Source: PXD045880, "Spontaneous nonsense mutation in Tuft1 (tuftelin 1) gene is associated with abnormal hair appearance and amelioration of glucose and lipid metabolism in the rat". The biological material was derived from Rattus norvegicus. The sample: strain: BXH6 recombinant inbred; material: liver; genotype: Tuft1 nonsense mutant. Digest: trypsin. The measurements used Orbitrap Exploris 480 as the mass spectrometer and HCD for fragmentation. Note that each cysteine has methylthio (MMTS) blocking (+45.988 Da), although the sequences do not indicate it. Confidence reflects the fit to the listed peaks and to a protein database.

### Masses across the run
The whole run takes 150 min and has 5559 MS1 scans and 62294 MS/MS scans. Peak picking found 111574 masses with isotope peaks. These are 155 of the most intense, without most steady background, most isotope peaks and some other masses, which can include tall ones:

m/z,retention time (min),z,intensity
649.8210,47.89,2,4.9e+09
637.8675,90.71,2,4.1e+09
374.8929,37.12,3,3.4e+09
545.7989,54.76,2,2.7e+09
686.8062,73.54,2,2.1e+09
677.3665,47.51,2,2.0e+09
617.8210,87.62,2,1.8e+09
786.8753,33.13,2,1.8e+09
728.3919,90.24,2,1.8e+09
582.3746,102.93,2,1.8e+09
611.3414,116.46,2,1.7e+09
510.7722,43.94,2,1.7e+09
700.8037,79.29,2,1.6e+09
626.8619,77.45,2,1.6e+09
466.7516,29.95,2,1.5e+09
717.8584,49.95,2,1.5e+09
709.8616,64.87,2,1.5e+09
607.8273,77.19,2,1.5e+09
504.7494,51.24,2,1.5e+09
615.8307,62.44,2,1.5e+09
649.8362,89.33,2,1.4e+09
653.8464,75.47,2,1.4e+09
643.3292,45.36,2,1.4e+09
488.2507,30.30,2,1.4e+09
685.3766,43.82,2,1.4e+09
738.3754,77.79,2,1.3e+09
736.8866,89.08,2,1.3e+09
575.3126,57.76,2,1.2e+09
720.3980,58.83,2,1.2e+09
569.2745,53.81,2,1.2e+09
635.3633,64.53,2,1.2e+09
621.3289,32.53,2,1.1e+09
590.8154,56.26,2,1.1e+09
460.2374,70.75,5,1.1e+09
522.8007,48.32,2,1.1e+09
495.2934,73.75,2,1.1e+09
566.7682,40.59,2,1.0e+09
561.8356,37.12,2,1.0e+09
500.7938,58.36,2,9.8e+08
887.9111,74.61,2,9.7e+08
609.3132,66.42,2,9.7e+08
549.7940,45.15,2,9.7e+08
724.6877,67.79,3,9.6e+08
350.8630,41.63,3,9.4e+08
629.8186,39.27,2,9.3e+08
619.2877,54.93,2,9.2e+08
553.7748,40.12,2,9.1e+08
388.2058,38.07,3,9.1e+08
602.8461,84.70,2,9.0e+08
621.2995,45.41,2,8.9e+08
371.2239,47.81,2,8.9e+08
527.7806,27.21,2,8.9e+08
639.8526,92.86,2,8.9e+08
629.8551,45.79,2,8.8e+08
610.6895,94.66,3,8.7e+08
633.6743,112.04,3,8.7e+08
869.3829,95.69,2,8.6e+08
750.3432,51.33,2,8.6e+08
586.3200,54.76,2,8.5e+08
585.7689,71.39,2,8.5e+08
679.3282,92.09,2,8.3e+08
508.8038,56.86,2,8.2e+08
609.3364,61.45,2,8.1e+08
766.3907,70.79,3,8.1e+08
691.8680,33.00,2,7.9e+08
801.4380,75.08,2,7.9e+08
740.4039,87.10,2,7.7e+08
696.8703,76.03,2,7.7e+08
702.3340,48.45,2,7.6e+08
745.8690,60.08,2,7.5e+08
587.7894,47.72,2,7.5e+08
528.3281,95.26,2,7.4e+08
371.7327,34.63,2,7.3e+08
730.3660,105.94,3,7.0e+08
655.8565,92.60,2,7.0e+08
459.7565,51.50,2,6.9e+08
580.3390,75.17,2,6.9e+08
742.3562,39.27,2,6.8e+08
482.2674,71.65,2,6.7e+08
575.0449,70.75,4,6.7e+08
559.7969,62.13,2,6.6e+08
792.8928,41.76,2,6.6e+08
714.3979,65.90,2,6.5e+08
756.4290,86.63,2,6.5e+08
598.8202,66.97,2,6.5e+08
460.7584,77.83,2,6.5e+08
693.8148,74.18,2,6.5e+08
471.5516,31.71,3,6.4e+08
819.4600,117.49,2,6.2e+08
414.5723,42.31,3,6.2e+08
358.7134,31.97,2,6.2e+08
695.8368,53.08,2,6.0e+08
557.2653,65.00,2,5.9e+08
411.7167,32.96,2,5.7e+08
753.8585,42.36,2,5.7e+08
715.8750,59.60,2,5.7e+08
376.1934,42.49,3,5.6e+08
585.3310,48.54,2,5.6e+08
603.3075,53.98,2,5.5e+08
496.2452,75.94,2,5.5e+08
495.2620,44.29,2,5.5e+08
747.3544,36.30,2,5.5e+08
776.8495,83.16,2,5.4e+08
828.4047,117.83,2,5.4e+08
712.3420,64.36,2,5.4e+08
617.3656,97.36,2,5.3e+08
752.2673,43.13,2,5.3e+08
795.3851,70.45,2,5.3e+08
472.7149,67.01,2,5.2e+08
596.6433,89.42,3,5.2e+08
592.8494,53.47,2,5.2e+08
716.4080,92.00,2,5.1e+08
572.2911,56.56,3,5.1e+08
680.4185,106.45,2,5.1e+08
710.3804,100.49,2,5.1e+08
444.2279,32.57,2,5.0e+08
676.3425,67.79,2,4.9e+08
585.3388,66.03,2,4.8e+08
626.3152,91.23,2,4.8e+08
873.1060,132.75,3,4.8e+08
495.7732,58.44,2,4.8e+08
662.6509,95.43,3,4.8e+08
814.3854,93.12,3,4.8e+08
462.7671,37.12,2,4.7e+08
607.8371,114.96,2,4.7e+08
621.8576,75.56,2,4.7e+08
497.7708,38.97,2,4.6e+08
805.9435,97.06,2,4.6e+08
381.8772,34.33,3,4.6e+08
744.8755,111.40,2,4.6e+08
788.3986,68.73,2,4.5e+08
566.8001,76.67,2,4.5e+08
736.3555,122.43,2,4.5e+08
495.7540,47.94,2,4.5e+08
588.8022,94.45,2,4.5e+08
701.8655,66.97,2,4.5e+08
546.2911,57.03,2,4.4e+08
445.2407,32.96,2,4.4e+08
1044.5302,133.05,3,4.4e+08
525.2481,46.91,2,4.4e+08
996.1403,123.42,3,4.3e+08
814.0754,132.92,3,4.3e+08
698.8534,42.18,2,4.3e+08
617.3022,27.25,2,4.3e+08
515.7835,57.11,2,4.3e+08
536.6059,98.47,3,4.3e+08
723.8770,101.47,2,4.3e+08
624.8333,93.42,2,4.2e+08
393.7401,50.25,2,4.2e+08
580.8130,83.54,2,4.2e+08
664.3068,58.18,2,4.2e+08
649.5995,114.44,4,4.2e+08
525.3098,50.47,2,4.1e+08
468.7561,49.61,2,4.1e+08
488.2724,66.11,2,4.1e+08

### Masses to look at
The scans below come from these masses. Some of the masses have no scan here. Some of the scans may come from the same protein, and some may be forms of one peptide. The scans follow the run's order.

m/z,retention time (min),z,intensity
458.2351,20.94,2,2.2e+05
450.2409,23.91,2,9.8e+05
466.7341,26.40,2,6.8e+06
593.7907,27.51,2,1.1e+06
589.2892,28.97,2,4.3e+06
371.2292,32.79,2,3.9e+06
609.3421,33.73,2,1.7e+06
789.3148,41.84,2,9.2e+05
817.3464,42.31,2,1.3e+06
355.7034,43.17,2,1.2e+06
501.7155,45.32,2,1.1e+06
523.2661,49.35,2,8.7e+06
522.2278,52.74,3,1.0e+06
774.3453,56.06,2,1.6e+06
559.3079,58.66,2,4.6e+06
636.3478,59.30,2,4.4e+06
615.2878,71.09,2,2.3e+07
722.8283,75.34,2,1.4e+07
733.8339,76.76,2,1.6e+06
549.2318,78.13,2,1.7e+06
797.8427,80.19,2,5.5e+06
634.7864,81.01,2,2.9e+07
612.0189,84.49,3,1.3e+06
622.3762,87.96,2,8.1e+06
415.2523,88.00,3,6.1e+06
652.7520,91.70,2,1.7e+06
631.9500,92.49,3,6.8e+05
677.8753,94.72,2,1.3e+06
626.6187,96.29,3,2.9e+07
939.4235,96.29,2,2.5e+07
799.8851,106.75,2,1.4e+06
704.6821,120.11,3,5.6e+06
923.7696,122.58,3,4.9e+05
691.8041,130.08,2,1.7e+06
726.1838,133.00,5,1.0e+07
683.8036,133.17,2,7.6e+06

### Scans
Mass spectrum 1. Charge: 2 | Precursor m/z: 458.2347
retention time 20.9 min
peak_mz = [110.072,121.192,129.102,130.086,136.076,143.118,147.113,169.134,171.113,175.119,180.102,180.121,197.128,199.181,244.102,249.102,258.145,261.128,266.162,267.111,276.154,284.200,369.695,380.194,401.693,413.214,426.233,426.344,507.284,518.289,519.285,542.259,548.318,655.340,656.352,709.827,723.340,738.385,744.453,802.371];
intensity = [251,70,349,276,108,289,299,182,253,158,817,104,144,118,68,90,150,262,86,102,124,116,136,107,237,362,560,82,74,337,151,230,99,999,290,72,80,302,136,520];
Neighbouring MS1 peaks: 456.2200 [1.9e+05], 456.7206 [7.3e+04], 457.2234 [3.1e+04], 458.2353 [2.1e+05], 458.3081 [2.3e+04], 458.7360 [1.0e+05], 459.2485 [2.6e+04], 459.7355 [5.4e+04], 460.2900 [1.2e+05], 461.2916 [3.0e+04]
Marked peaks: imm. H at 110.072, y1-H2O at 129.102, y1-NH3 at 130.086, y1 at 147.113, b2-CH4SO at 197.128, y2-H2O at 258.145, b2 at 261.128, int(EH) at 267.111, y2 at 276.154, y6-CH4SO(2+) at 369.695, int(LEH) at 380.194, y6(2+) at 401.693, y3 at 413.214, precursor-CH4SO(2+) at 426.233, y4 at 542.259, y5 at 655.340, y6 at 802.371
Proposed peptides: {"LM[Oxidation]LEHEK": "confident"}
From: LIM domain 7 (Lmo7, A0ABK0LP56)

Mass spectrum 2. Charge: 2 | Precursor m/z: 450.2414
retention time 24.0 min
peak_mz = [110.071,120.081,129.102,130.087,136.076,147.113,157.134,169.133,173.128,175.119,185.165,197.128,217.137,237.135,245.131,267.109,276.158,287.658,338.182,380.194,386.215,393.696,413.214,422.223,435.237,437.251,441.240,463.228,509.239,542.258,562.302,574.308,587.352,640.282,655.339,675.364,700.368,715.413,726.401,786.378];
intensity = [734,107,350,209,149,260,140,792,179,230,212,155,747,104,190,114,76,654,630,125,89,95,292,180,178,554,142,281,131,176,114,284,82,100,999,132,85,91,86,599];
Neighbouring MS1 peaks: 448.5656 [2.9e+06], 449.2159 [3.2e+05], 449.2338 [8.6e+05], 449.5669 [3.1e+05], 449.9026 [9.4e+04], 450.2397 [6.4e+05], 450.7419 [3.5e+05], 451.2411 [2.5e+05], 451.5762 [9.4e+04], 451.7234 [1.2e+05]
Against scan 1, the neutral mass is about 15.99 Da lighter. Recurring here: scan 1's y1, y2, y3, y4 and y5. Moved by the same mass, divided by the ion's charge: that scan's y6 to 786.378, y6(2+) to 393.696.
Marked peaks: imm. H at 110.071, y1-H2O at 129.102, y1-NH3 at 130.087, y1 at 147.113, a2 at 217.137, b2 at 245.131, int(EH) at 267.109, y2 at 276.158, int(LEH) at 380.194, y6(2+) at 393.696, y3 at 413.214, int(LEHE) at 509.239, y4 at 542.258, y5 at 655.339, y6 at 786.378
Proposed peptides: {"LMLEHEK": "probable"}
From: LIM domain 7 (Lmo7, A0ABK0LP56)

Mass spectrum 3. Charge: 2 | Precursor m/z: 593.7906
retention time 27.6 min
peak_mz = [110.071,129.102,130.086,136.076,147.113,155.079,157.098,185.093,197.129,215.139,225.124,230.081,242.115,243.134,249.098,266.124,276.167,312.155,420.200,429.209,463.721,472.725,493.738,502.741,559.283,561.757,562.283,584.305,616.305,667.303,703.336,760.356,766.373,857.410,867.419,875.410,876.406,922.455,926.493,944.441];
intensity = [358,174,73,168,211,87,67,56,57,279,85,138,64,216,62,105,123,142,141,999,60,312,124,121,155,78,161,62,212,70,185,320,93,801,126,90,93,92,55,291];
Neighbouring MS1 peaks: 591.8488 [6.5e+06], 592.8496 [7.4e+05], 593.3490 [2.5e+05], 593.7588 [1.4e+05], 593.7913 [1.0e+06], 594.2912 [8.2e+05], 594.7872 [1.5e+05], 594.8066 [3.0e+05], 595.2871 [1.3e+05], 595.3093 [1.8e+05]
Marked peaks: int(PG) at 155.079, int(SP-CO) at 157.098, int(SP) at 185.093, a2 at 215.139, b2-H2O at 225.124, int(SPG) at 242.115, b2 at 243.134, y2 at 276.167, b3-H2O at 312.155, y9-H2O(2+) at 420.200, y9(2+) at 429.209, y10-H2O(2+) at 463.721, y10(2+) at 472.725, y5 at 559.283, y6 at 616.305, y7 at 703.336, y8 at 760.356, y9 at 857.410, y10 at 944.441
Proposed peptides: {"ELSPGSGPGETR": "confident"}
From: Erythrocyte membrane protein band 4.1-like 2 (Epb41l2, A0A0G2K162)

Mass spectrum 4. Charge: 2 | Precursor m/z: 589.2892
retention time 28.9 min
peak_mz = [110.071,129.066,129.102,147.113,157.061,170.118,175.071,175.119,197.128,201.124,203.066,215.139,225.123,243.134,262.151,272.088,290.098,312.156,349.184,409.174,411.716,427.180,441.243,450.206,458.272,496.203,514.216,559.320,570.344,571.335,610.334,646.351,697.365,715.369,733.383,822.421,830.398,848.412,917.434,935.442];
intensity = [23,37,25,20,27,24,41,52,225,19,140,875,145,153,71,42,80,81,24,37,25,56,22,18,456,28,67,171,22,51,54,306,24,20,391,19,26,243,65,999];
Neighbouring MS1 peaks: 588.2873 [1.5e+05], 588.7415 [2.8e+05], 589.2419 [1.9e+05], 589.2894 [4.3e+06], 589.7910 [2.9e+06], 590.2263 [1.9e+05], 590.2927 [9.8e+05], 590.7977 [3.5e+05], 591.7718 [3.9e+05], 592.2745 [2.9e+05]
Marked peaks: int(SS-H2O) at 157.061, int(SS) at 175.071, y1 at 175.119, int(PV) at 197.128, int(IS) at 201.124, int(SD) at 203.066, a2 at 215.139, b2-H2O at 225.123, b2 at 243.134, y2 at 262.151, int(SDS-H2O) at 272.088, int(SDS) at 290.098, b3-H2O at 312.156, b4-H2O at 427.180, y4-NH3 at 441.243, y4 at 458.272, b5-H2O at 514.216, y5 at 559.320, y6 at 646.351, y7-H2O at 715.369, y7 at 733.383, y8-H2O at 830.398, y8 at 848.412, y9-H2O at 917.434, y9 at 935.442
Proposed peptides: {"EISDSSTPVSR": "confident"}
From: UDP-glucose:glycoprotein glucosyltransferase 1 (Uggt1, Q9JLA3)

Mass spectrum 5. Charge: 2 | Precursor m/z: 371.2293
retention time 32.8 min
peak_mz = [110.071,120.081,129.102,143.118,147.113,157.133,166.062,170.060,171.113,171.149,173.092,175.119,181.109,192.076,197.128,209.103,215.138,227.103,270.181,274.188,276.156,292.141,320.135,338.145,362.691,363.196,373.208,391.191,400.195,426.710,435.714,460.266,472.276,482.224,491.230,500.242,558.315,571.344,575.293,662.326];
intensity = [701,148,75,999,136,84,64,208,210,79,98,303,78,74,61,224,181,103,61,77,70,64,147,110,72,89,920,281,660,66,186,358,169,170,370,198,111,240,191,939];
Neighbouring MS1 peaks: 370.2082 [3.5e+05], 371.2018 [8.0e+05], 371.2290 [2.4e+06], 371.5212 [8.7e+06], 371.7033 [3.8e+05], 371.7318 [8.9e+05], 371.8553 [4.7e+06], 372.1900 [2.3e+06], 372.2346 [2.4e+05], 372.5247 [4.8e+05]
Marked peaks: y1-H2O at 129.102, a2 at 143.118, y1 at 147.113, b2 at 171.113, b3 at 270.181, y2 at 276.156, y3 at 373.208, y4 at 472.276, y5 at 571.344
Proposed peptides: {"GIVVPEK": "confident"}
From: Serine--tRNA ligase, cytoplasmic (Sars1, Q6P799)

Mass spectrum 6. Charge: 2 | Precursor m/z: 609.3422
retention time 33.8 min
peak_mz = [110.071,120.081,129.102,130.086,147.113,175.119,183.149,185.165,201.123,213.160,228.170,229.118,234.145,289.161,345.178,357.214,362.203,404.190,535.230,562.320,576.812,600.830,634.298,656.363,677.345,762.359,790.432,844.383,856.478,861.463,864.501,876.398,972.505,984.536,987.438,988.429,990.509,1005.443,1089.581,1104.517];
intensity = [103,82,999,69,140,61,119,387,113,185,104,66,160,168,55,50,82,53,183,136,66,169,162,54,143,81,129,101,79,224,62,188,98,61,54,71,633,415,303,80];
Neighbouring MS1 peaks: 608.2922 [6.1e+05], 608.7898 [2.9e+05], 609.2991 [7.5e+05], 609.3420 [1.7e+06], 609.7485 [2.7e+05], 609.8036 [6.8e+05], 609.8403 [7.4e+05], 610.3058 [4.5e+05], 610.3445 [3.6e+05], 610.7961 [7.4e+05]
Marked peaks: y1-H2O at 129.102, y1-NH3 at 130.086, y1 at 147.113, int(SL) at 201.123, b2 at 228.170, int(VE) at 229.118, y2 at 234.145, y3-NH3 at 345.178, b3 at 357.214, y3 at 362.203, y5 at 562.320, precursor-NH3(2+) at 600.830, b6 at 656.363, y6 at 677.345, y7 at 790.432, b8 at 856.478, y8 at 861.463, y9-H2O at 972.505, b9 at 984.536, y9 at 990.509, y10 at 1089.581
Proposed peptides: {"KVEALDSLQSK": "confident"}
From: Mitofusin-2 (Mfn2, Q8R500)

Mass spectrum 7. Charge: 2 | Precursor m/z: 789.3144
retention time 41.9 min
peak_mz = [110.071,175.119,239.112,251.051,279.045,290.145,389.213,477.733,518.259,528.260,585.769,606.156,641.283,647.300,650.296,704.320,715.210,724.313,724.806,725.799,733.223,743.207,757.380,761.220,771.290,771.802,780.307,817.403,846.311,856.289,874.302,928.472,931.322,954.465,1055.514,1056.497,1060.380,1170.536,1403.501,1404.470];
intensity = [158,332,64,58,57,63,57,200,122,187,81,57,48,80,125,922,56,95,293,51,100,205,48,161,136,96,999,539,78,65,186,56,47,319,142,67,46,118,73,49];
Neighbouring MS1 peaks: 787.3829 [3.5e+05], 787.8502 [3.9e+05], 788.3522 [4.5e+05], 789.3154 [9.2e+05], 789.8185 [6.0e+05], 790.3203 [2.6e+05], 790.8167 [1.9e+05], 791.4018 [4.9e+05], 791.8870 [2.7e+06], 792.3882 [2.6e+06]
Marked peaks: imm. H at 110.071, y1 at 175.119, int(TH) at 239.112, a2 at 251.051, b2 at 279.045, y2 at 290.145, y3 at 389.213, y8(2+) at 477.733, y4 at 518.259, y9(2+) at 528.260, y10(2+) at 585.769, b5-H2O at 606.156, y11-H2O(2+) at 641.283, y5 at 647.300, y11(2+) at 650.296, y6 at 704.320, y12(2+) at 724.806, a6 at 733.223, b6-H2O at 743.207, b6 at 761.220, precursor-H2O(2+) at 780.307, y7 at 817.403, a7 at 846.311, b7-H2O at 856.289, b7 at 874.302, b8 at 931.322, y8 at 954.465, y9 at 1055.514, b9 at 1060.380, y10 at 1170.536, b12 at 1403.501
Proposed peptides: {"ECEDTHLGEEVDR": "confident"}
From: Nardilysin (Nrdc, P47245)

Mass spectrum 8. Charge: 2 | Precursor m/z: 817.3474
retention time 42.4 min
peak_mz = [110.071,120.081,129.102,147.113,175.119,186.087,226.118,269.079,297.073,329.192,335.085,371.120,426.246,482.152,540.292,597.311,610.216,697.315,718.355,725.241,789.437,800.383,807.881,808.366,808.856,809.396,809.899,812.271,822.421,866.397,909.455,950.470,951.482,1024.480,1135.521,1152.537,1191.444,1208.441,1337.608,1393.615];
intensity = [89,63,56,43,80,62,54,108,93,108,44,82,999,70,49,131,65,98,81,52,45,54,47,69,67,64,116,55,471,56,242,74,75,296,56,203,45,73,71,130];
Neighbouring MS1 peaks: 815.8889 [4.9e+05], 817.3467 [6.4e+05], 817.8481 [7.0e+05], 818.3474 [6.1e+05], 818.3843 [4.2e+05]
Marked peaks: imm. F at 120.081, y1 at 175.119, int(GQ) at 186.087, int(PQ) at 226.118, a2 at 269.079, b2 at 297.073, y3 at 329.192, int(CGQ) at 335.085, y4 at 426.246, b4 at 482.152, y5 at 540.292, y6 at 597.311, b5 at 610.216, b6 at 725.241, b7 at 812.271, y8 at 822.421, y9 at 909.455, y10 at 1024.480, y11-NH3 at 1135.521, y11 at 1152.537, b11 at 1208.441, y13 at 1337.608
Proposed peptides: {"FCGQQDSPQGNPPGR": "confident"}
From: Complement C1r subcomponent (C1r, B5DEH7)

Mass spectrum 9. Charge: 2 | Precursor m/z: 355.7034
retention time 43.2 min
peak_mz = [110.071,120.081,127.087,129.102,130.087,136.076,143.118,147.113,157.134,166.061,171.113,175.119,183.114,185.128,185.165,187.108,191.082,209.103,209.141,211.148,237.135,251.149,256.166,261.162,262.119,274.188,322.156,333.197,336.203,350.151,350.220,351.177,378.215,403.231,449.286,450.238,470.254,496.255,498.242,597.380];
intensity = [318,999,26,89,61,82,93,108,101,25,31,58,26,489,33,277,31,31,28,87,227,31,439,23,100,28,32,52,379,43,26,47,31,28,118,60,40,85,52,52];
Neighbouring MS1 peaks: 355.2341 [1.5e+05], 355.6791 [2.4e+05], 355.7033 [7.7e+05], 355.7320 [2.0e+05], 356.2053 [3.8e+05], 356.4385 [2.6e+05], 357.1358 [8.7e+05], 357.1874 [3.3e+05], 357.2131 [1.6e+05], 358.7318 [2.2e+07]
Marked peaks: imm. H at 110.071, y1-H2O at 129.102, y1-NH3 at 130.087, y1 at 147.113, a2 at 209.141, b2 at 237.135, b4 at 351.177, b5 at 450.238
Proposed peptides: {"VHGGVNK": "probable"}
From: Tumor protein p73 (Tp73, A6IUK8)

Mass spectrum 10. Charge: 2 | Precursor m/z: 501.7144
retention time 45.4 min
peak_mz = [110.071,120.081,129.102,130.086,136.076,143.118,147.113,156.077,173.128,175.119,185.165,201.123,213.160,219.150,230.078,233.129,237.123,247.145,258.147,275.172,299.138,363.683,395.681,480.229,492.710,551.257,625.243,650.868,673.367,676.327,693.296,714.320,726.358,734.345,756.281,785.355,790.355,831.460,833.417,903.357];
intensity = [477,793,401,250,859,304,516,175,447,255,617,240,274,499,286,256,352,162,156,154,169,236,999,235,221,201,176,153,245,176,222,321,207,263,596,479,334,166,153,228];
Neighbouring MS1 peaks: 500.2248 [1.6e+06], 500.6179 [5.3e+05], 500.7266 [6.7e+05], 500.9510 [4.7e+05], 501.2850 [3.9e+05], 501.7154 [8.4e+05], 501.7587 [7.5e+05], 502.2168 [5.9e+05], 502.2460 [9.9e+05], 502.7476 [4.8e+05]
Marked peaks: imm. F at 120.081, y1-H2O at 129.102, y1-NH3 at 130.086, y1 at 147.113, a2 at 219.150, b2 at 247.145, precursor-H2O(2+) at 492.710, y5 at 625.243, y6 at 756.281, y7 at 903.357
Proposed peptides: {"VFMNCQSK": "probable"}
From: UDP-glucose:glycoprotein glucosyltransferase 1 (Uggt1, Q9JLA3)

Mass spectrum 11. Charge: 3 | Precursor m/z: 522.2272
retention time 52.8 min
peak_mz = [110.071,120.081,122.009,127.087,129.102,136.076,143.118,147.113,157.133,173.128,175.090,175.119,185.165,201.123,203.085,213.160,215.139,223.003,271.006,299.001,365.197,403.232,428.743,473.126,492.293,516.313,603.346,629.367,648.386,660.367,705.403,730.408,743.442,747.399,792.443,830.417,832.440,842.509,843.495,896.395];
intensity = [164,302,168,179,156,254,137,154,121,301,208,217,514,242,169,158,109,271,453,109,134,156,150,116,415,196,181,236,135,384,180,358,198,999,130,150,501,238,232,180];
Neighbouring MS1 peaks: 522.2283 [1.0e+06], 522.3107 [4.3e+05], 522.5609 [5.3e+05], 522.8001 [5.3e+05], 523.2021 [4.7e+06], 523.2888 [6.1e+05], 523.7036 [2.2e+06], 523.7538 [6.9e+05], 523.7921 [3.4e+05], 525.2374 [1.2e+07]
Marked peaks: imm. H at 110.071, imm. F at 120.081, y1 at 175.119, b4 at 473.126, y4 at 492.293, y6 at 648.386, y7 at 705.403, y8 at 792.443
Proposed peptides: {"HDACQGDSGGVFAVR": "probable"}
From: Complement C1r subcomponent (C1r, B5DEH7)

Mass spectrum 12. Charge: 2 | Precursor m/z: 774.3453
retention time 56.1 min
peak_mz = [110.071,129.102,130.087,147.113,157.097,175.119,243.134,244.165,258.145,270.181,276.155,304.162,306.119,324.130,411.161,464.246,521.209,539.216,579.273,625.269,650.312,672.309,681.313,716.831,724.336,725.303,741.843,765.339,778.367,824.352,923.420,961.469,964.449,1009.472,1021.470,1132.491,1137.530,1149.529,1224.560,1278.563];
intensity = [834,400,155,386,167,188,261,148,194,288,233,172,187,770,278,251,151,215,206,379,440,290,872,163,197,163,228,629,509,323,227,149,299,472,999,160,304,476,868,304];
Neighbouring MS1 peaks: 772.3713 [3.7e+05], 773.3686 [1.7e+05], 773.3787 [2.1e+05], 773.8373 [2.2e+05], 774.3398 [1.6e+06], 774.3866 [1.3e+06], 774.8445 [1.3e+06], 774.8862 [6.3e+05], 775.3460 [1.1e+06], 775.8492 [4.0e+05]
Marked peaks: imm. H at 110.071, y1-H2O at 129.102, y1-NH3 at 130.087, y1 at 147.113, int(LE) at 243.134, y2-H2O at 258.145, y2 at 276.155, b3-H2O at 306.119, b3 at 324.130, b4 at 411.161, b5-H2O at 521.209, b5 at 539.216, y5 at 625.269, y12-H2O(2+) at 672.309, y12(2+) at 681.313, y13(2+) at 716.831, y6 at 724.336, precursor-H2O(2+) at 765.339, b8 at 824.352, b9 at 923.420, y9 at 1009.472, y10 at 1137.530, y11 at 1224.560
Proposed peptides: {"DAHSQGEVVSCLEK": "confident"}
From: Golgi apparatus protein 1 (Glg1, Q62638)

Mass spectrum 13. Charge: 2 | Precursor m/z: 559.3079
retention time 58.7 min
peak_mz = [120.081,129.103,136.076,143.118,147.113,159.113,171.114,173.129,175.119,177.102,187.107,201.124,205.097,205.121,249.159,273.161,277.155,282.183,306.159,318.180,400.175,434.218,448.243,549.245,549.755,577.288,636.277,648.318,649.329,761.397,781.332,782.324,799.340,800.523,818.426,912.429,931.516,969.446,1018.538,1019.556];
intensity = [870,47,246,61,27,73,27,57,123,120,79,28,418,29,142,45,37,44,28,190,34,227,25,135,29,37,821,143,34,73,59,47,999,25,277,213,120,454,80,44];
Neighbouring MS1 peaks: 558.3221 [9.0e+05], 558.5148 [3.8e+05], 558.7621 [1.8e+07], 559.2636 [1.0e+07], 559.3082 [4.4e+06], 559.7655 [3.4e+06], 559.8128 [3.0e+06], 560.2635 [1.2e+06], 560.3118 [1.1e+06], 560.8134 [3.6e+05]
Marked peaks: y1-H2O at 129.103, y1 at 147.113, a2 at 159.113, b2 at 187.107, b3-H2O at 282.183, y4 at 448.243, y5 at 577.288, y6 at 648.318, y7 at 761.397, y8 at 818.426, y9 at 931.516, y10 at 1018.538
Proposed peptides: {"VSLGLAEDVSK": "probable"}
From: 3-hydroxy-3-methylglutaryl-coenzyme A reductase (Hmgcr, P51639)
Likely also present: FGLYSDQMR [z=2] - y1 at 175.119, b2 at 205.097, y2 at 306.159, b3 at 318.180, y3 at 434.218, y4 at 549.245, y5 at 636.277, y6 at 799.340, y7 at 912.429, y8 at 969.446

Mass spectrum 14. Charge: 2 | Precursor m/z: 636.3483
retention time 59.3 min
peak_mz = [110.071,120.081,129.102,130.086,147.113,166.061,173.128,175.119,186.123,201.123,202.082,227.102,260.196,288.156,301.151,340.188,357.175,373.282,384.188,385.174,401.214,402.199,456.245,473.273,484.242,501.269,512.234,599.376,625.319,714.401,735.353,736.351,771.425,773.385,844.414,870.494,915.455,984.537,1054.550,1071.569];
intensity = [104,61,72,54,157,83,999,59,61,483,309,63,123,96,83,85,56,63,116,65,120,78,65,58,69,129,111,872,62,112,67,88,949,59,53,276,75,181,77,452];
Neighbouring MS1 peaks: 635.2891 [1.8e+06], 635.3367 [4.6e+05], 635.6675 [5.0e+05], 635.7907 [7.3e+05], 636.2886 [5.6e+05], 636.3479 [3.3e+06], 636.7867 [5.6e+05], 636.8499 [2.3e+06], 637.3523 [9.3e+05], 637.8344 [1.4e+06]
Marked peaks: y1-H2O at 129.102, y1-NH3 at 130.086, y1 at 147.113, a2 at 173.128, b2 at 201.123, int(SN) at 202.082, int(PE) at 227.102, y2 at 260.196, b3 at 288.156, int(SNV) at 301.151, int(PEI) at 340.188, y3 at 373.282, b4-H2O at 384.188, b4-NH3 at 385.174, b4 at 402.199, a5 at 473.273, b5-NH3 at 484.242, b5 at 501.269, y5 at 599.376, y6 at 714.401, y7 at 771.425, y8 at 870.494, y9 at 984.537, y10-NH3 at 1054.550, y10 at 1071.569
Proposed peptides: {"SLSNVGDPEIIK": "confident"}
From: Nardilysin (Nrdc, P47245)

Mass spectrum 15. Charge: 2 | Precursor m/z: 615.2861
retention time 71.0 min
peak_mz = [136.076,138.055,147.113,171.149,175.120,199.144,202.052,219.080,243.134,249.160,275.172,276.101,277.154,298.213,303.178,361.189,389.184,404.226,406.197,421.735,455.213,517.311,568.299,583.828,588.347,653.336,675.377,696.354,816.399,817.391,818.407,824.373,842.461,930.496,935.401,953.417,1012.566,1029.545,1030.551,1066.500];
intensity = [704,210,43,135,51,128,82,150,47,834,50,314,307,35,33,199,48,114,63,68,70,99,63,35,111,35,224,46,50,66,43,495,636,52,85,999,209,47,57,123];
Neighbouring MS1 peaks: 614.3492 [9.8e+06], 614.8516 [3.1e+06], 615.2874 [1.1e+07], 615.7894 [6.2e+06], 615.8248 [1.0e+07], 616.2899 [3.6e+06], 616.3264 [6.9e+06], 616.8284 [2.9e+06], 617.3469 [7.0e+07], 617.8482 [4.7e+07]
Marked peaks: imm. Y at 136.076, y1 at 175.120, int(LE) at 243.134, a2 at 249.160, b2 at 277.154, y2 at 303.178, y3 at 404.226, b3 at 406.197, y4 at 517.311, y5 at 588.347, y6 at 675.377, y7 at 824.373, y8-H2O at 935.401, y8 at 953.417, y9 at 1066.500
Proposed peptides: {"YLECSALTQR": "confident"}
From: Ras-related C3 botulinum toxin substrate 1 (Rac1, Q6RUV5)
Likely also present: AM[Oxidation]GLPEDLIQK [z=2] - y1 at 147.113, b2 at 219.080, y2 at 275.172, b3 at 276.101, b4 at 389.184, y7 at 842.461, y9 at 1012.566

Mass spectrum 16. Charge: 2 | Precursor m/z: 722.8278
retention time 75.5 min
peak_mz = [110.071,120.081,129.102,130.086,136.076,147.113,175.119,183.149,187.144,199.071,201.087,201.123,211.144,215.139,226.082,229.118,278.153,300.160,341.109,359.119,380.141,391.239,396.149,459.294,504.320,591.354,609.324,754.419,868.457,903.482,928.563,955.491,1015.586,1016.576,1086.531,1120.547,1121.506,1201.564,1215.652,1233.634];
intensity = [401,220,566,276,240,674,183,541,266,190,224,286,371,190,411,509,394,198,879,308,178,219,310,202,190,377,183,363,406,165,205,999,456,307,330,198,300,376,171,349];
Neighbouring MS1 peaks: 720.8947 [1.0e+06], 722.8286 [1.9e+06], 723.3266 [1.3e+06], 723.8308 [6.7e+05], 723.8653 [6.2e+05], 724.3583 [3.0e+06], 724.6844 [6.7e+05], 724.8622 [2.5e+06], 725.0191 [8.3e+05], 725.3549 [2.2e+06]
Marked peaks: y1-H2O at 129.102, y1-NH3 at 130.086, imm. Y at 136.076, y1 at 147.113, int(SL) at 201.123, b2-H2O at 226.082, y2 at 278.153, b3-H2O at 341.109, b3 at 359.119, y3 at 391.239, y4 at 504.320, y5 at 591.354, y6 at 754.419, y7 at 868.457, y8 at 955.491, y9 at 1086.531, y10 at 1201.564
Proposed peptides: {"ENDMSNYSLLMK": "confident"}
From: Sulfotransferase 2A1 (Sult2a1, P15709)

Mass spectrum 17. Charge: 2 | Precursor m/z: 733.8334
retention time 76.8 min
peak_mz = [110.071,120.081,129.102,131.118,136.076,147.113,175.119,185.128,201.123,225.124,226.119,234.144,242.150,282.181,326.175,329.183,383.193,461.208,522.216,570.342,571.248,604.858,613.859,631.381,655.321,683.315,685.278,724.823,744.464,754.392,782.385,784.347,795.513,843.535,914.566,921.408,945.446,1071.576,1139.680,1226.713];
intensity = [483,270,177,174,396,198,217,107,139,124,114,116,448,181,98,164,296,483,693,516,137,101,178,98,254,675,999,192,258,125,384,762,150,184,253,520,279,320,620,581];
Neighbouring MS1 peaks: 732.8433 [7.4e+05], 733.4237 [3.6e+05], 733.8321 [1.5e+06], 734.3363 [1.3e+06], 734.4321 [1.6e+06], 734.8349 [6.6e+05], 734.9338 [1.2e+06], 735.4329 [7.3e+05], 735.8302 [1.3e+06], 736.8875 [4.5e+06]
Marked peaks: imm. H at 110.071, imm. Y at 136.076, y1 at 175.119, b3 at 326.175, b4 at 383.193, y7(2+) at 461.208, y4 at 522.216, y9(2+) at 571.248, a6 at 655.321, b6 at 683.315, y5 at 685.278, precursor-H2O(2+) at 724.823, a7 at 754.392, b7 at 782.385, y6 at 784.347, y7 at 921.408, b8 at 945.446
Proposed peptides: {"[Gln->pyro-Glu]-QTLGYHVYPTCR": "confident"}
From: Nardilysin (Nrdc, P47245)
Likely also present: LQSPQAVLQLGVSK [z=2] - y1 at 147.113, y2 at 234.144, b2 at 242.150, b3 at 329.183, y6 at 631.381, y7 at 744.464, y8 at 843.535, y9 at 914.566, y11 at 1139.680, y12 at 1226.713

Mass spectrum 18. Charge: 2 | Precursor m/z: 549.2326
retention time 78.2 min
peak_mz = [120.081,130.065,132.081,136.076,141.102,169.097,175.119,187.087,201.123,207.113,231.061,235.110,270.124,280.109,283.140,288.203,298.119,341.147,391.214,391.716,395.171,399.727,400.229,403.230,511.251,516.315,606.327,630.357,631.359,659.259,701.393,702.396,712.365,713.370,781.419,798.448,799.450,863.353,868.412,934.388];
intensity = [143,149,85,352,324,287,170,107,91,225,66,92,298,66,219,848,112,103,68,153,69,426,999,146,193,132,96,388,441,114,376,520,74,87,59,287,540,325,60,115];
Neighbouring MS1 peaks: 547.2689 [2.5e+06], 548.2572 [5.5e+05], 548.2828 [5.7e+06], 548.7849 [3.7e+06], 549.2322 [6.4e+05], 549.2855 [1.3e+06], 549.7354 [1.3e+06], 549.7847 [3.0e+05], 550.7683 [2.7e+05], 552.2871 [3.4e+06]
Marked peaks: imm. F at 120.081, imm. Y at 136.076, y1 at 175.119, a2 at 207.113, b2 at 235.110, y5 at 659.259, y7 at 863.353, y8 at 934.388
Proposed peptides: {"YAGFSTCFR": "confident"}
From: Serine--tRNA ligase, cytoplasmic (Sars1, Q6P799)

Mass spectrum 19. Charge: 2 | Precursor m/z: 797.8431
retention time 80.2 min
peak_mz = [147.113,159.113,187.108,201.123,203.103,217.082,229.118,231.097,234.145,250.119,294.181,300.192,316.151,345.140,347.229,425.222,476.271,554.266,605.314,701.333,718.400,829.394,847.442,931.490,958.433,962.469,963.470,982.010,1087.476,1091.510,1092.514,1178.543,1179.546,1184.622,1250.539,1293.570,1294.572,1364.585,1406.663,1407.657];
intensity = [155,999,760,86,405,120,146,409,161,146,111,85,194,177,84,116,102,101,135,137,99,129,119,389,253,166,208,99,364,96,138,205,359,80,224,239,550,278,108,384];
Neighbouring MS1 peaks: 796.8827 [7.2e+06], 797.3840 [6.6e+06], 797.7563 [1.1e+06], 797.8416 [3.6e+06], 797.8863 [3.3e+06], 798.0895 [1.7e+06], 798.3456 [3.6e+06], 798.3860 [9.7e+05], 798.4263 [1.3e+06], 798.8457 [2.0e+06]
Marked peaks: y1 at 147.113, a2 at 203.103, b2 at 231.097, y2 at 294.181, b3 at 345.140, y3 at 425.222, y4 at 554.266, y5 at 701.333, y6 at 829.394, y7 at 958.433, y8 at 1087.476, y9 at 1250.539, y10 at 1364.585
Proposed peptides: {"TENYEEQFEMFK": "confident"}
From: Complement component C9 (C9, Q62930)
Likely also present: SVLDSEDEIEELSK [z=2] - b2 at 187.108, y2 at 234.145, b3 at 300.192, y3 at 347.229, y4 at 476.271, y5 at 605.314, y6 at 718.400, y7 at 847.442, y8 at 962.469, y9 at 1091.510, y10 at 1178.543, y11 at 1293.570

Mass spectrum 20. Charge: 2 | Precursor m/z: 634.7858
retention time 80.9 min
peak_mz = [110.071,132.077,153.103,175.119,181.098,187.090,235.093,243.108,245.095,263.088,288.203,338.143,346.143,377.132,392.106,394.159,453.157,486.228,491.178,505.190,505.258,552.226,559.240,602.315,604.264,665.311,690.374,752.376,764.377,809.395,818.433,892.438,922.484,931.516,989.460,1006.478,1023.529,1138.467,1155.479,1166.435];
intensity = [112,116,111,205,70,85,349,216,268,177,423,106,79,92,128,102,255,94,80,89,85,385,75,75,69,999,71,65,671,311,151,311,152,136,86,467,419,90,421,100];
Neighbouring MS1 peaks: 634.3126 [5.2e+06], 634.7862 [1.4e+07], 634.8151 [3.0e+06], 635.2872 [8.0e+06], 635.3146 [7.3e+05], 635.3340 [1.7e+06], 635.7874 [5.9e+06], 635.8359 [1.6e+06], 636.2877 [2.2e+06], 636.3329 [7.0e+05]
Marked peaks: y1 at 175.119, a2 at 235.093, int(NQ) at 243.108, b2 at 263.088, b3 at 377.132, int(CNQ) at 392.106, y3 at 453.157, int(CNQV) at 491.178, b4 at 505.190, y4 at 552.226, b5 at 604.264, y5 at 665.311, y6 at 764.377, y7 at 892.438, y8-NH3 at 989.460, y8 at 1006.478, y9 at 1155.479
Proposed peptides: {"ICNQVLVCER": "confident"}
From: Succinate--CoA ligase [ADP-forming] subunit beta, mitochondrial (Sucla2, A0A8I6A1U8)
Likely also present: PM[Oxidation]TLGYWDIR [z=2] - b2 at 245.095, y2 at 288.203, b3 at 346.143, y5 at 752.376, y6 at 809.395, y8 at 1023.529

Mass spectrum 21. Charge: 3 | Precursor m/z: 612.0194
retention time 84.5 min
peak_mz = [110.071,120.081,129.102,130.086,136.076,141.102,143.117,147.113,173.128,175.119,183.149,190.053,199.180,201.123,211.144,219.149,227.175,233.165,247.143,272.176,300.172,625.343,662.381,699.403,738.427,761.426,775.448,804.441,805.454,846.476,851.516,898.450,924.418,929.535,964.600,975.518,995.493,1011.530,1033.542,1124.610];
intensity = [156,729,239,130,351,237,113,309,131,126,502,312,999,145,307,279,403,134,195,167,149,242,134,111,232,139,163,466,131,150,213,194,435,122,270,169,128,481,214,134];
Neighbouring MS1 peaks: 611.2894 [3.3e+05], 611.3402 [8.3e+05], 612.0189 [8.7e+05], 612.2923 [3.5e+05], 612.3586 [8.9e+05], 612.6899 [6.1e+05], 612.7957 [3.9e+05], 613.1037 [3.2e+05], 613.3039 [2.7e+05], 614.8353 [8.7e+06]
Marked peaks: imm. H at 110.071, y1-H2O at 129.102, y1-NH3 at 130.086, y1 at 147.113, a2 at 199.180, y2-NH3 at 201.123, b2 at 227.175, y6 at 625.343, y7 at 738.427, y15(2+) at 804.441, y8 at 851.516, y9 at 964.600
Proposed peptides: {"LLSAQDEILLLHQAAAK": "probable"}
From: Sarcolemmal membrane-associated protein (Slmap, P0C219)

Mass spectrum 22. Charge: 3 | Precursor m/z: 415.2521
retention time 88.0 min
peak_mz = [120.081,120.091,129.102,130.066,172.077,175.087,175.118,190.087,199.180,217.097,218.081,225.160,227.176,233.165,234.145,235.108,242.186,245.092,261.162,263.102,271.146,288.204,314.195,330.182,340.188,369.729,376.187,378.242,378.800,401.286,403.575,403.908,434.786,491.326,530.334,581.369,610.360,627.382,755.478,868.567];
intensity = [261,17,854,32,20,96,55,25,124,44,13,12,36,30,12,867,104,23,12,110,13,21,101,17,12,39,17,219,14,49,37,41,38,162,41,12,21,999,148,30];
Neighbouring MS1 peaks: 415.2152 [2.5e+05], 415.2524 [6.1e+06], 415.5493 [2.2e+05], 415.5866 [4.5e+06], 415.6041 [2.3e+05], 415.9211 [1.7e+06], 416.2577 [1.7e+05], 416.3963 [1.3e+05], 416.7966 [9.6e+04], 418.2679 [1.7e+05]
Marked peaks: imm. F at 120.081, y1 at 175.118, int(LL-CO) at 199.180, int(LL) at 227.176, a2 at 235.108, int(LK) at 242.186, b2-H2O at 245.092, b2 at 263.102, y2 at 288.204, y5(2+) at 314.195, int(PEL) at 340.188, y6-NH3(2+) at 369.729, b3 at 376.187, y6(2+) at 378.242, y3 at 401.286, y7(2+) at 434.786, y8(2+) at 491.326, y4 at 530.334, y5-NH3 at 610.360, y5 at 627.382, y6 at 755.478, y7 at 868.567
Proposed peptides: {"DFLLKPELLR": "confident"}
From: Spliceosome RNA helicase Ddx39b (Ddx39b, Q63413) (or a close relative)

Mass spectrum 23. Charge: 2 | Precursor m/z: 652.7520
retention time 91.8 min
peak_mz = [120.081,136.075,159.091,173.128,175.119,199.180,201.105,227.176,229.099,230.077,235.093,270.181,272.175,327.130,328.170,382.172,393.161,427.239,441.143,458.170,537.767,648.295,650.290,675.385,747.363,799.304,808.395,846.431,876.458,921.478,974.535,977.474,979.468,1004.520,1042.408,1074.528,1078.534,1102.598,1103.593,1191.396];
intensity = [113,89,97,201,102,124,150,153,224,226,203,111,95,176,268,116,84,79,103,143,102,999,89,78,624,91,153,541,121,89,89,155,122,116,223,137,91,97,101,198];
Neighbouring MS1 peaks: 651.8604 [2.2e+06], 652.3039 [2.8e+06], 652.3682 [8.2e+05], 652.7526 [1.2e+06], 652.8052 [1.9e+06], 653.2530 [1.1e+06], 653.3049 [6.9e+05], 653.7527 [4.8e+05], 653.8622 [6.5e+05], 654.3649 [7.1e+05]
Marked peaks: imm. Y at 136.075, imm. W at 159.091, a2 at 235.093, y3 at 393.161, y6 at 799.304, y8 at 1042.408, y9 at 1191.396
Proposed peptides: {"ICGWNYECPK": "probable"}
From: 3-hydroxy-3-methylglutaryl-coenzyme A reductase (Hmgcr, P51639)
Likely also present: DNPMVVPLCNR [z=2] - y1 at 175.119, b2 at 230.077, b3 at 327.130, b4 at 458.170, y5 at 648.295, y6 at 747.363, y7 at 846.431, y8 at 977.474, y9 at 1074.528

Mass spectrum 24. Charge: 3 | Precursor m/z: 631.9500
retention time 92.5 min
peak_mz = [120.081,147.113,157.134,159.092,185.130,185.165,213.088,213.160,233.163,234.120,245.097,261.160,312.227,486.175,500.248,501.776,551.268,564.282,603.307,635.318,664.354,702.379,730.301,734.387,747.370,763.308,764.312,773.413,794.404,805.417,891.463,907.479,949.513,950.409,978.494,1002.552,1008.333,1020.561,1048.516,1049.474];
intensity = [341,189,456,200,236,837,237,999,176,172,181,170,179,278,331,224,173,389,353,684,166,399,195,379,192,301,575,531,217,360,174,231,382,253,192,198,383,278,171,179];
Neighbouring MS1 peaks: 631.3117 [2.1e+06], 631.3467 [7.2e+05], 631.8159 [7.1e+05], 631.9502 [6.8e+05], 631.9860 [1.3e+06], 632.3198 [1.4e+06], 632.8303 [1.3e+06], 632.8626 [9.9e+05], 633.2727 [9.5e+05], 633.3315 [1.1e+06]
Marked peaks: imm. F at 120.081, b4 at 486.175, y5 at 603.307, y6 at 702.379, b6 at 730.301, y7 at 773.413, b8 at 1008.333
Proposed peptides: {"HSM[Oxidation]NPFCEIAVEEAVR": "probable"}
From: Electron transfer flavoprotein subunit beta (Etfb, Q68FU3)

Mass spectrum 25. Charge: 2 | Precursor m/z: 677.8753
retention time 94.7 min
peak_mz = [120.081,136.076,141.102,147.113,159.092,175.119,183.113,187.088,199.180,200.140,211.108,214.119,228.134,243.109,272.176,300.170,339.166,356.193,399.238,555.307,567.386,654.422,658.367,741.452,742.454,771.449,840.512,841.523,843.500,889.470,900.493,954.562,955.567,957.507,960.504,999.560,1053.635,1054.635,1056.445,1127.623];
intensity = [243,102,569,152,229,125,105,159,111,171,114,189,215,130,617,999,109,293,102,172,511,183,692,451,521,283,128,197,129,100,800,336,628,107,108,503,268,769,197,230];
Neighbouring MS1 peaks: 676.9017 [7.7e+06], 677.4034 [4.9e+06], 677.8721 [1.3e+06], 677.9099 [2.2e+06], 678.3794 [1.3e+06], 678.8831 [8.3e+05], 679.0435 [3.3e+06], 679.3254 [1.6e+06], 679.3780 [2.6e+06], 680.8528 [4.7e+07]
Marked peaks: imm. W at 159.092, y1 at 175.119, a2 at 200.140, b2-NH3 at 211.108, b2 at 228.134, b3-NH3 at 339.166, b3 at 356.193, y9-H2O(2+) at 555.307, y5 at 658.367, y6 at 771.449, y7 at 900.493, y8 at 999.560, y9 at 1127.623
Proposed peptides: {"LNQVELPSWLR": "confident"}
From: Phosphatidylserine decarboxylase proenzyme, mitochondrial (Pisd, D3ZAW2)

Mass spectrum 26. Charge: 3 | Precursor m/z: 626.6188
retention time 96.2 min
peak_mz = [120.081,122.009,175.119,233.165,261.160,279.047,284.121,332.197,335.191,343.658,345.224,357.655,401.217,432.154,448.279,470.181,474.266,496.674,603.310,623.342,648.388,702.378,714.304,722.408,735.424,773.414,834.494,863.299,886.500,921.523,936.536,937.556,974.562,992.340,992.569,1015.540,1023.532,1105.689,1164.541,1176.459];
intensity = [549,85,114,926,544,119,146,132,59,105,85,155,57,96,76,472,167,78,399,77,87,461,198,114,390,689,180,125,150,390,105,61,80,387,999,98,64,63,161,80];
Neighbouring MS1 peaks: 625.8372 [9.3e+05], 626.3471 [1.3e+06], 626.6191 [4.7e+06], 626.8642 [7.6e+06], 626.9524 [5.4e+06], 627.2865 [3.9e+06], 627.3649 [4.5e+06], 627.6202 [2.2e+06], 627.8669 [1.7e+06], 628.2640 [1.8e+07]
Against scan 24, the neutral mass is about 15.99 Da lighter. Shared peaks include that scan's y5, y6 and y7. Shifted by that mass: that scan's b4 to 470.181, b6 to 714.304, b8 to 992.340.
Marked peaks: imm. F at 120.081, y1 at 175.119, int(CE) at 279.047, b5(2+) at 284.121, y3 at 345.224, b6(2+) at 357.655, b7(2+) at 432.154, b4 at 470.181, y4 at 474.266, b8(2+) at 496.674, y5 at 603.310, y6 at 702.378, b6 at 714.304, y7 at 773.414, b7 at 863.299, y8 at 886.500, b8 at 992.340, y9 at 1015.540, y10 at 1164.541, b10 at 1176.459
Proposed peptides: {"HSMNPFCEIAVEEAVR": "confident"}
From: Electron transfer flavoprotein subunit beta (Etfb, Q68FU3)
Likely also present: FLASVSTVLTSK [z=2] - b2 at 261.160, b3 at 332.197, y3 at 335.191, y4 at 448.279, y6 at 648.388, y7 at 735.424, y8 at 834.494, y9 at 921.523

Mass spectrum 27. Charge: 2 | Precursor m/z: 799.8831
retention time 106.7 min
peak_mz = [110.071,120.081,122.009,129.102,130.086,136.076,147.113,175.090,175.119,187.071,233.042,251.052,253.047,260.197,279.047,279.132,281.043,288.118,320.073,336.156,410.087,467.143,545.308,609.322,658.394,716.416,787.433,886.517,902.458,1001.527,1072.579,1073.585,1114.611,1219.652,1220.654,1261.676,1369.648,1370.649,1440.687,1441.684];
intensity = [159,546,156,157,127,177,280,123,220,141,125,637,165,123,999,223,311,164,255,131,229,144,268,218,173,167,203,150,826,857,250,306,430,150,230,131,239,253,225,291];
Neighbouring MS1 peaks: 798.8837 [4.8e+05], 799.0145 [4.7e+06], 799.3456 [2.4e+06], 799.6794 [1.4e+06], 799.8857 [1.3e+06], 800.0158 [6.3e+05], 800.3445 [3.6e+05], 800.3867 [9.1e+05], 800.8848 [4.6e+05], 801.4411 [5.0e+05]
Marked peaks: imm. F at 120.081, a1 at 122.009, y1 at 175.119, b2-H2O at 233.042, b2 at 251.052, b3-H2O at 320.073, int(TSF) at 336.156, b4-H2O at 467.143, y5 at 545.308, y6 at 658.394, y7 at 787.433, y8 at 902.458, y9 at 1001.527, y10 at 1114.611, y11 at 1261.676
Proposed peptides: {"CTSFLVDELGVVDR": "confident"}
From: Mitofusin-2 (Mfn2, Q8R500)

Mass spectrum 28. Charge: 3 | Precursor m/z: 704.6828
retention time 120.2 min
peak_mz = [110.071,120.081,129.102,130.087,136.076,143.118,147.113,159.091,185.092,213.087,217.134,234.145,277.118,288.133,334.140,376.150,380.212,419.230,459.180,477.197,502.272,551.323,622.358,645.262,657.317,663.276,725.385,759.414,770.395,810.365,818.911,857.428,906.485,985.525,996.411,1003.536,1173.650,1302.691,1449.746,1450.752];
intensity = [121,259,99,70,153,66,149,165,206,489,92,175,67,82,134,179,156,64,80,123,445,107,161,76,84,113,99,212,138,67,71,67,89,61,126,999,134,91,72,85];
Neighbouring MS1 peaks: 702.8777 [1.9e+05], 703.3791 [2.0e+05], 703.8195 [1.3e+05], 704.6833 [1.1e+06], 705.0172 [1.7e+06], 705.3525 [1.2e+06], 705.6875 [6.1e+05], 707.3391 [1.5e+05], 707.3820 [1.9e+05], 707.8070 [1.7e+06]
Marked peaks: imm. H at 110.071, imm. F at 120.081, y1-H2O at 129.102, y1-NH3 at 130.087, imm. Y at 136.076, y1 at 147.113, imm. W at 159.091, a2 at 185.092, b2 at 213.087, y2 at 234.145, int(FE) at 277.118, int(TW) at 288.133, int(FEG) at 334.140, b3 at 376.150, y7(2+) at 380.212, b4 at 477.197, y9(2+) at 502.272, y5 at 551.323, y6 at 622.358, b5-H2O at 645.262, int(PFHAFG) at 657.317, b5 at 663.276, y13(2+) at 725.385, y7 at 759.414, y8 at 906.485, y9-H2O at 985.525, b8 at 996.411, y9 at 1003.536, y11 at 1173.650, y12 at 1302.691, y13 at 1449.746, y13 iso1 at 1450.752
Proposed peptides: {"PDYTWFEGIPFHAFGISK": "confident"}
From: Sulfotransferase 2A1 (Sult2a1, P15709)

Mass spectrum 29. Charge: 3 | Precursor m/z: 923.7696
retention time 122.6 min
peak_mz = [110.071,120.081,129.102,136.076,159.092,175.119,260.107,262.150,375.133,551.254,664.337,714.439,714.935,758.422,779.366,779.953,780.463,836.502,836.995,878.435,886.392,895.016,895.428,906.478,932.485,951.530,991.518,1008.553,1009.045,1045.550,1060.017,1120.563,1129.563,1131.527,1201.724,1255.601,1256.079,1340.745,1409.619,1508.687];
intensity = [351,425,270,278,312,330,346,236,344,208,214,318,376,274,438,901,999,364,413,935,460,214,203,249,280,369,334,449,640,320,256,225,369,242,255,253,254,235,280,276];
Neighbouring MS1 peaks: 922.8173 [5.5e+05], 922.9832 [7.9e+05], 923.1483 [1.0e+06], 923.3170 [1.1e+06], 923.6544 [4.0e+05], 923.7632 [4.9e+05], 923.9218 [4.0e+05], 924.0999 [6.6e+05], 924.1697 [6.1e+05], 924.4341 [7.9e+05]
Marked peaks: imm. H at 110.071, imm. F at 120.081, y1-H2O at 129.102, b2 at 260.107, b3 at 375.133, y19(2+) at 1060.017, y12 at 1409.619, y13 at 1508.687
Proposed peptides: {"MQDFEGQVVQVVCGQDHSLFLTDK": "possible"}
From: RCC1 like (Rcc1l, A0ABK0M5M7), if the peptide is right

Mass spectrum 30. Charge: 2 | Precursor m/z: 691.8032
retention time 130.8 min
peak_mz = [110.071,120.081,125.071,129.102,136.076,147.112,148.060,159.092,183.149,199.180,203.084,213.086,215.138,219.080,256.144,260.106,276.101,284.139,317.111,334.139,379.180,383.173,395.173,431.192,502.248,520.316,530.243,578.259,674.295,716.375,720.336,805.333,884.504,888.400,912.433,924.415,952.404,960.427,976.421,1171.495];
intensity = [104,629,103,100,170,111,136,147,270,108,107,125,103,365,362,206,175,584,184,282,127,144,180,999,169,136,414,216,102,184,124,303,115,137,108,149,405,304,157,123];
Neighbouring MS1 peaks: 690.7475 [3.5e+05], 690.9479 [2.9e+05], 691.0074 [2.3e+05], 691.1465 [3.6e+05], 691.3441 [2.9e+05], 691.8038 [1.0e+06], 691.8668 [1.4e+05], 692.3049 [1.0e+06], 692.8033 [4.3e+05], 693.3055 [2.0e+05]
Marked peaks: imm. F at 120.081, y1 at 148.060, imm. W at 159.092, b2 at 219.080, int(PW-CO) at 256.144, b3 at 276.101, int(PW) at 284.139, y2 at 334.139, int(PPGM) at 383.173, y3 at 431.192, int(PPGMF) at 530.243, y4 at 578.259, b7 at 674.295, b8 at 805.333, a9 at 924.415, b9 at 952.404, y8 at 960.427
Proposed peptides: {"M[Oxidation]AGFPPGMFPWE": "probable", "MAGFPPGM[Oxidation]FPWE": "unlikely"}
From: Sulfotransferase 2A1 (Sult2a1, P15709) (or a close relative)

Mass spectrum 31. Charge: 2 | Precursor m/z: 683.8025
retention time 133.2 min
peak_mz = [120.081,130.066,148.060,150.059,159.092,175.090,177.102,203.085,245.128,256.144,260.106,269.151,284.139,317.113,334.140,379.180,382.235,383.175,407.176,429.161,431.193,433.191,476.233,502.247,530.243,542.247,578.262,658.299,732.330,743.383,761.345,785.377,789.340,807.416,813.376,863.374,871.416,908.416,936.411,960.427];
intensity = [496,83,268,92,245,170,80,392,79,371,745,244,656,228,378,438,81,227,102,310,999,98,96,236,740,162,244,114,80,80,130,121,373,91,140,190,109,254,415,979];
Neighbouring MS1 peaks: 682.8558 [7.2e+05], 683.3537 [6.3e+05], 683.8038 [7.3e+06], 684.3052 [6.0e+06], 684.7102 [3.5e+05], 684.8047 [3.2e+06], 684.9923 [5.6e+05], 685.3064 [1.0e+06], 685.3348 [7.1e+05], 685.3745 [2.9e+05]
Compared with scan 30, the neutral mass is about 16.00 Da lighter. Recurring here: scan 30's y1, y2, y3, y4 and y8. Shifted by that mass: scan 30's b2 to 203.085, b3 to 260.106, b7 to 658.299, b8 to 789.340, b9 to 936.411.
Marked peaks: imm. F at 120.081, y1 at 148.060, imm. W at 159.092, a2 at 175.090, b2 at 203.085, int(FP) at 245.128, int(PW-CO) at 256.144, b3 at 260.106, int(PW) at 284.139, y2 at 334.140, a4 at 379.180, int(PPGM) at 383.175, b4 at 407.176, y3 at 431.193, int(PGMF) at 433.191, int(PPGMF) at 530.243, y4 at 578.262, b7 at 658.299, a8 at 761.345, b8 at 789.340, y7 at 863.374, a9 at 908.416, b9 at 936.411, y8 at 960.427
Proposed peptides: {"MAGFPPGMFPWE": "confident"}
From: Sulfotransferase 2A1 (Sult2a1, P15709) (or a close relative)

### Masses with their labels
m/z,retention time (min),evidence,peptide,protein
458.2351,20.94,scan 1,LM[Oxidation]LEHEK,Lmo7
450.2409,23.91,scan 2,LMLEHEK,Lmo7
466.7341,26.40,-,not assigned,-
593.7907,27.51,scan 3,ELSPGSGPGETR,Epb41l2
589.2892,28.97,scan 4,EISDSSTPVSR,Uggt1
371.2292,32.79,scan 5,GIVVPEK,Sars1
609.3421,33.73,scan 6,KVEALDSLQSK,Mfn2
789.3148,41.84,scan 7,ECEDTHLGEEVDR,Nrdc
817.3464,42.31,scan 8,FCGQQDSPQGNPPGR,C1r
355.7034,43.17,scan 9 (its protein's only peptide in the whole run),VHGGVNK,Tp73 (rests on one peptide)
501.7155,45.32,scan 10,VFMNCQSK,Uggt1
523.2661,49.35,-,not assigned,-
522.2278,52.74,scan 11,HDACQGDSGGVFAVR,C1r
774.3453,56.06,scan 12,DAHSQGEVVSCLEK,Glg1
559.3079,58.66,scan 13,VSLGLAEDVSK,Hmgcr
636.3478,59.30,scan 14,SLSNVGDPEIIK,Nrdc
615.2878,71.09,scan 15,YLECSALTQR,Rac1
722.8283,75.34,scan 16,ENDMSNYSLLMK,Sult2a1
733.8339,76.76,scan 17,[Gln->pyro-Glu]-QTLGYHVYPTCR,Nrdc
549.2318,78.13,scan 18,YAGFSTCFR,Sars1
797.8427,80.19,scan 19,TENYEEQFEMFK,C9
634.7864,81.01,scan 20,ICNQVLVCER,Sucla2
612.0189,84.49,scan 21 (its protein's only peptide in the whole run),LLSAQDEILLLHQAAAK,Slmap (rests on one peptide)
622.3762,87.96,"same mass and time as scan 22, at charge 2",DFLLKPELLR,Ddx39b (or a close relative)
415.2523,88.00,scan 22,DFLLKPELLR,Ddx39b (or a close relative)
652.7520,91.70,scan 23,ICGWNYECPK,Hmgcr
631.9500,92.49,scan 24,HSM[Oxidation]NPFCEIAVEEAVR,Etfb
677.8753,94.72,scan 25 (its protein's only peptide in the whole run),LNQVELPSWLR,Pisd (rests on one peptide)
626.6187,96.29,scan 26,HSMNPFCEIAVEEAVR,Etfb
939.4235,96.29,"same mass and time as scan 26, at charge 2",HSMNPFCEIAVEEAVR,Etfb
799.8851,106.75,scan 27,CTSFLVDELGVVDR,Mfn2
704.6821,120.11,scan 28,PDYTWFEGIPFHAFGISK,Sult2a1
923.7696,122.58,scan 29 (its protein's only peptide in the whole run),MQDFEGQVVQVVCGQDHSLFLTDK (uncertain),"Rcc1l, if the peptide is right (rests on one peptide)"
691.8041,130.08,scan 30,M[Oxidation]AGFPPGMFPWE (site uncertain),Sult2a1 (or a close relative)
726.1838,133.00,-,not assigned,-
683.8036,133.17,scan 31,MAGFPPGMFPWE,Sult2a1 (or a close relative)

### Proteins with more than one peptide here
- Scans 4 and 10: 2 peptides of UDP-glucose:glycoprotein glucosyltransferase 1 (Uggt1, Q9JLA3). These scans cover residues 802-812 and 1020-1027 of its 1551 residues.
- Scans 5 and 18: 2 peptides of Serine--tRNA ligase, cytoplasmic (Sars1, Q6P799). These scans cover residues 294-302 and 449-455 of its 512 residues.
- Scans 6 and 27: 2 peptides of Mitofusin-2 (Mfn2, Q8R500). These scans cover residues 281-294 and 720-730 of its 757 residues.
- Scans 7, 14 and 17: 3 peptides of Nardilysin (Nrdc, P47245). These scans cover residues 91-102, 967-978 and 1037-1049 of its 1161 residues.
- Scans 8 and 11: 2 peptides of Complement C1r subcomponent (C1r, B5DEH7). These scans cover residues 88-102 and 649-663 of its 707 residues.
- Scans 13 and 23: 2 peptides of 3-hydroxy-3-methylglutaryl-coenzyme A reductase (Hmgcr, P51639). These scans cover residues 43-52 and 289-299 of its 887 residues.
- Scans 16, 28, 30 and 31: 3 peptides of Sulfotransferase 2A1 (Sult2a1, P15709). These scans cover residues 2-19, 224-235 and 273-284 of its 284 residues. 1 of the peptides could also come from a close relative.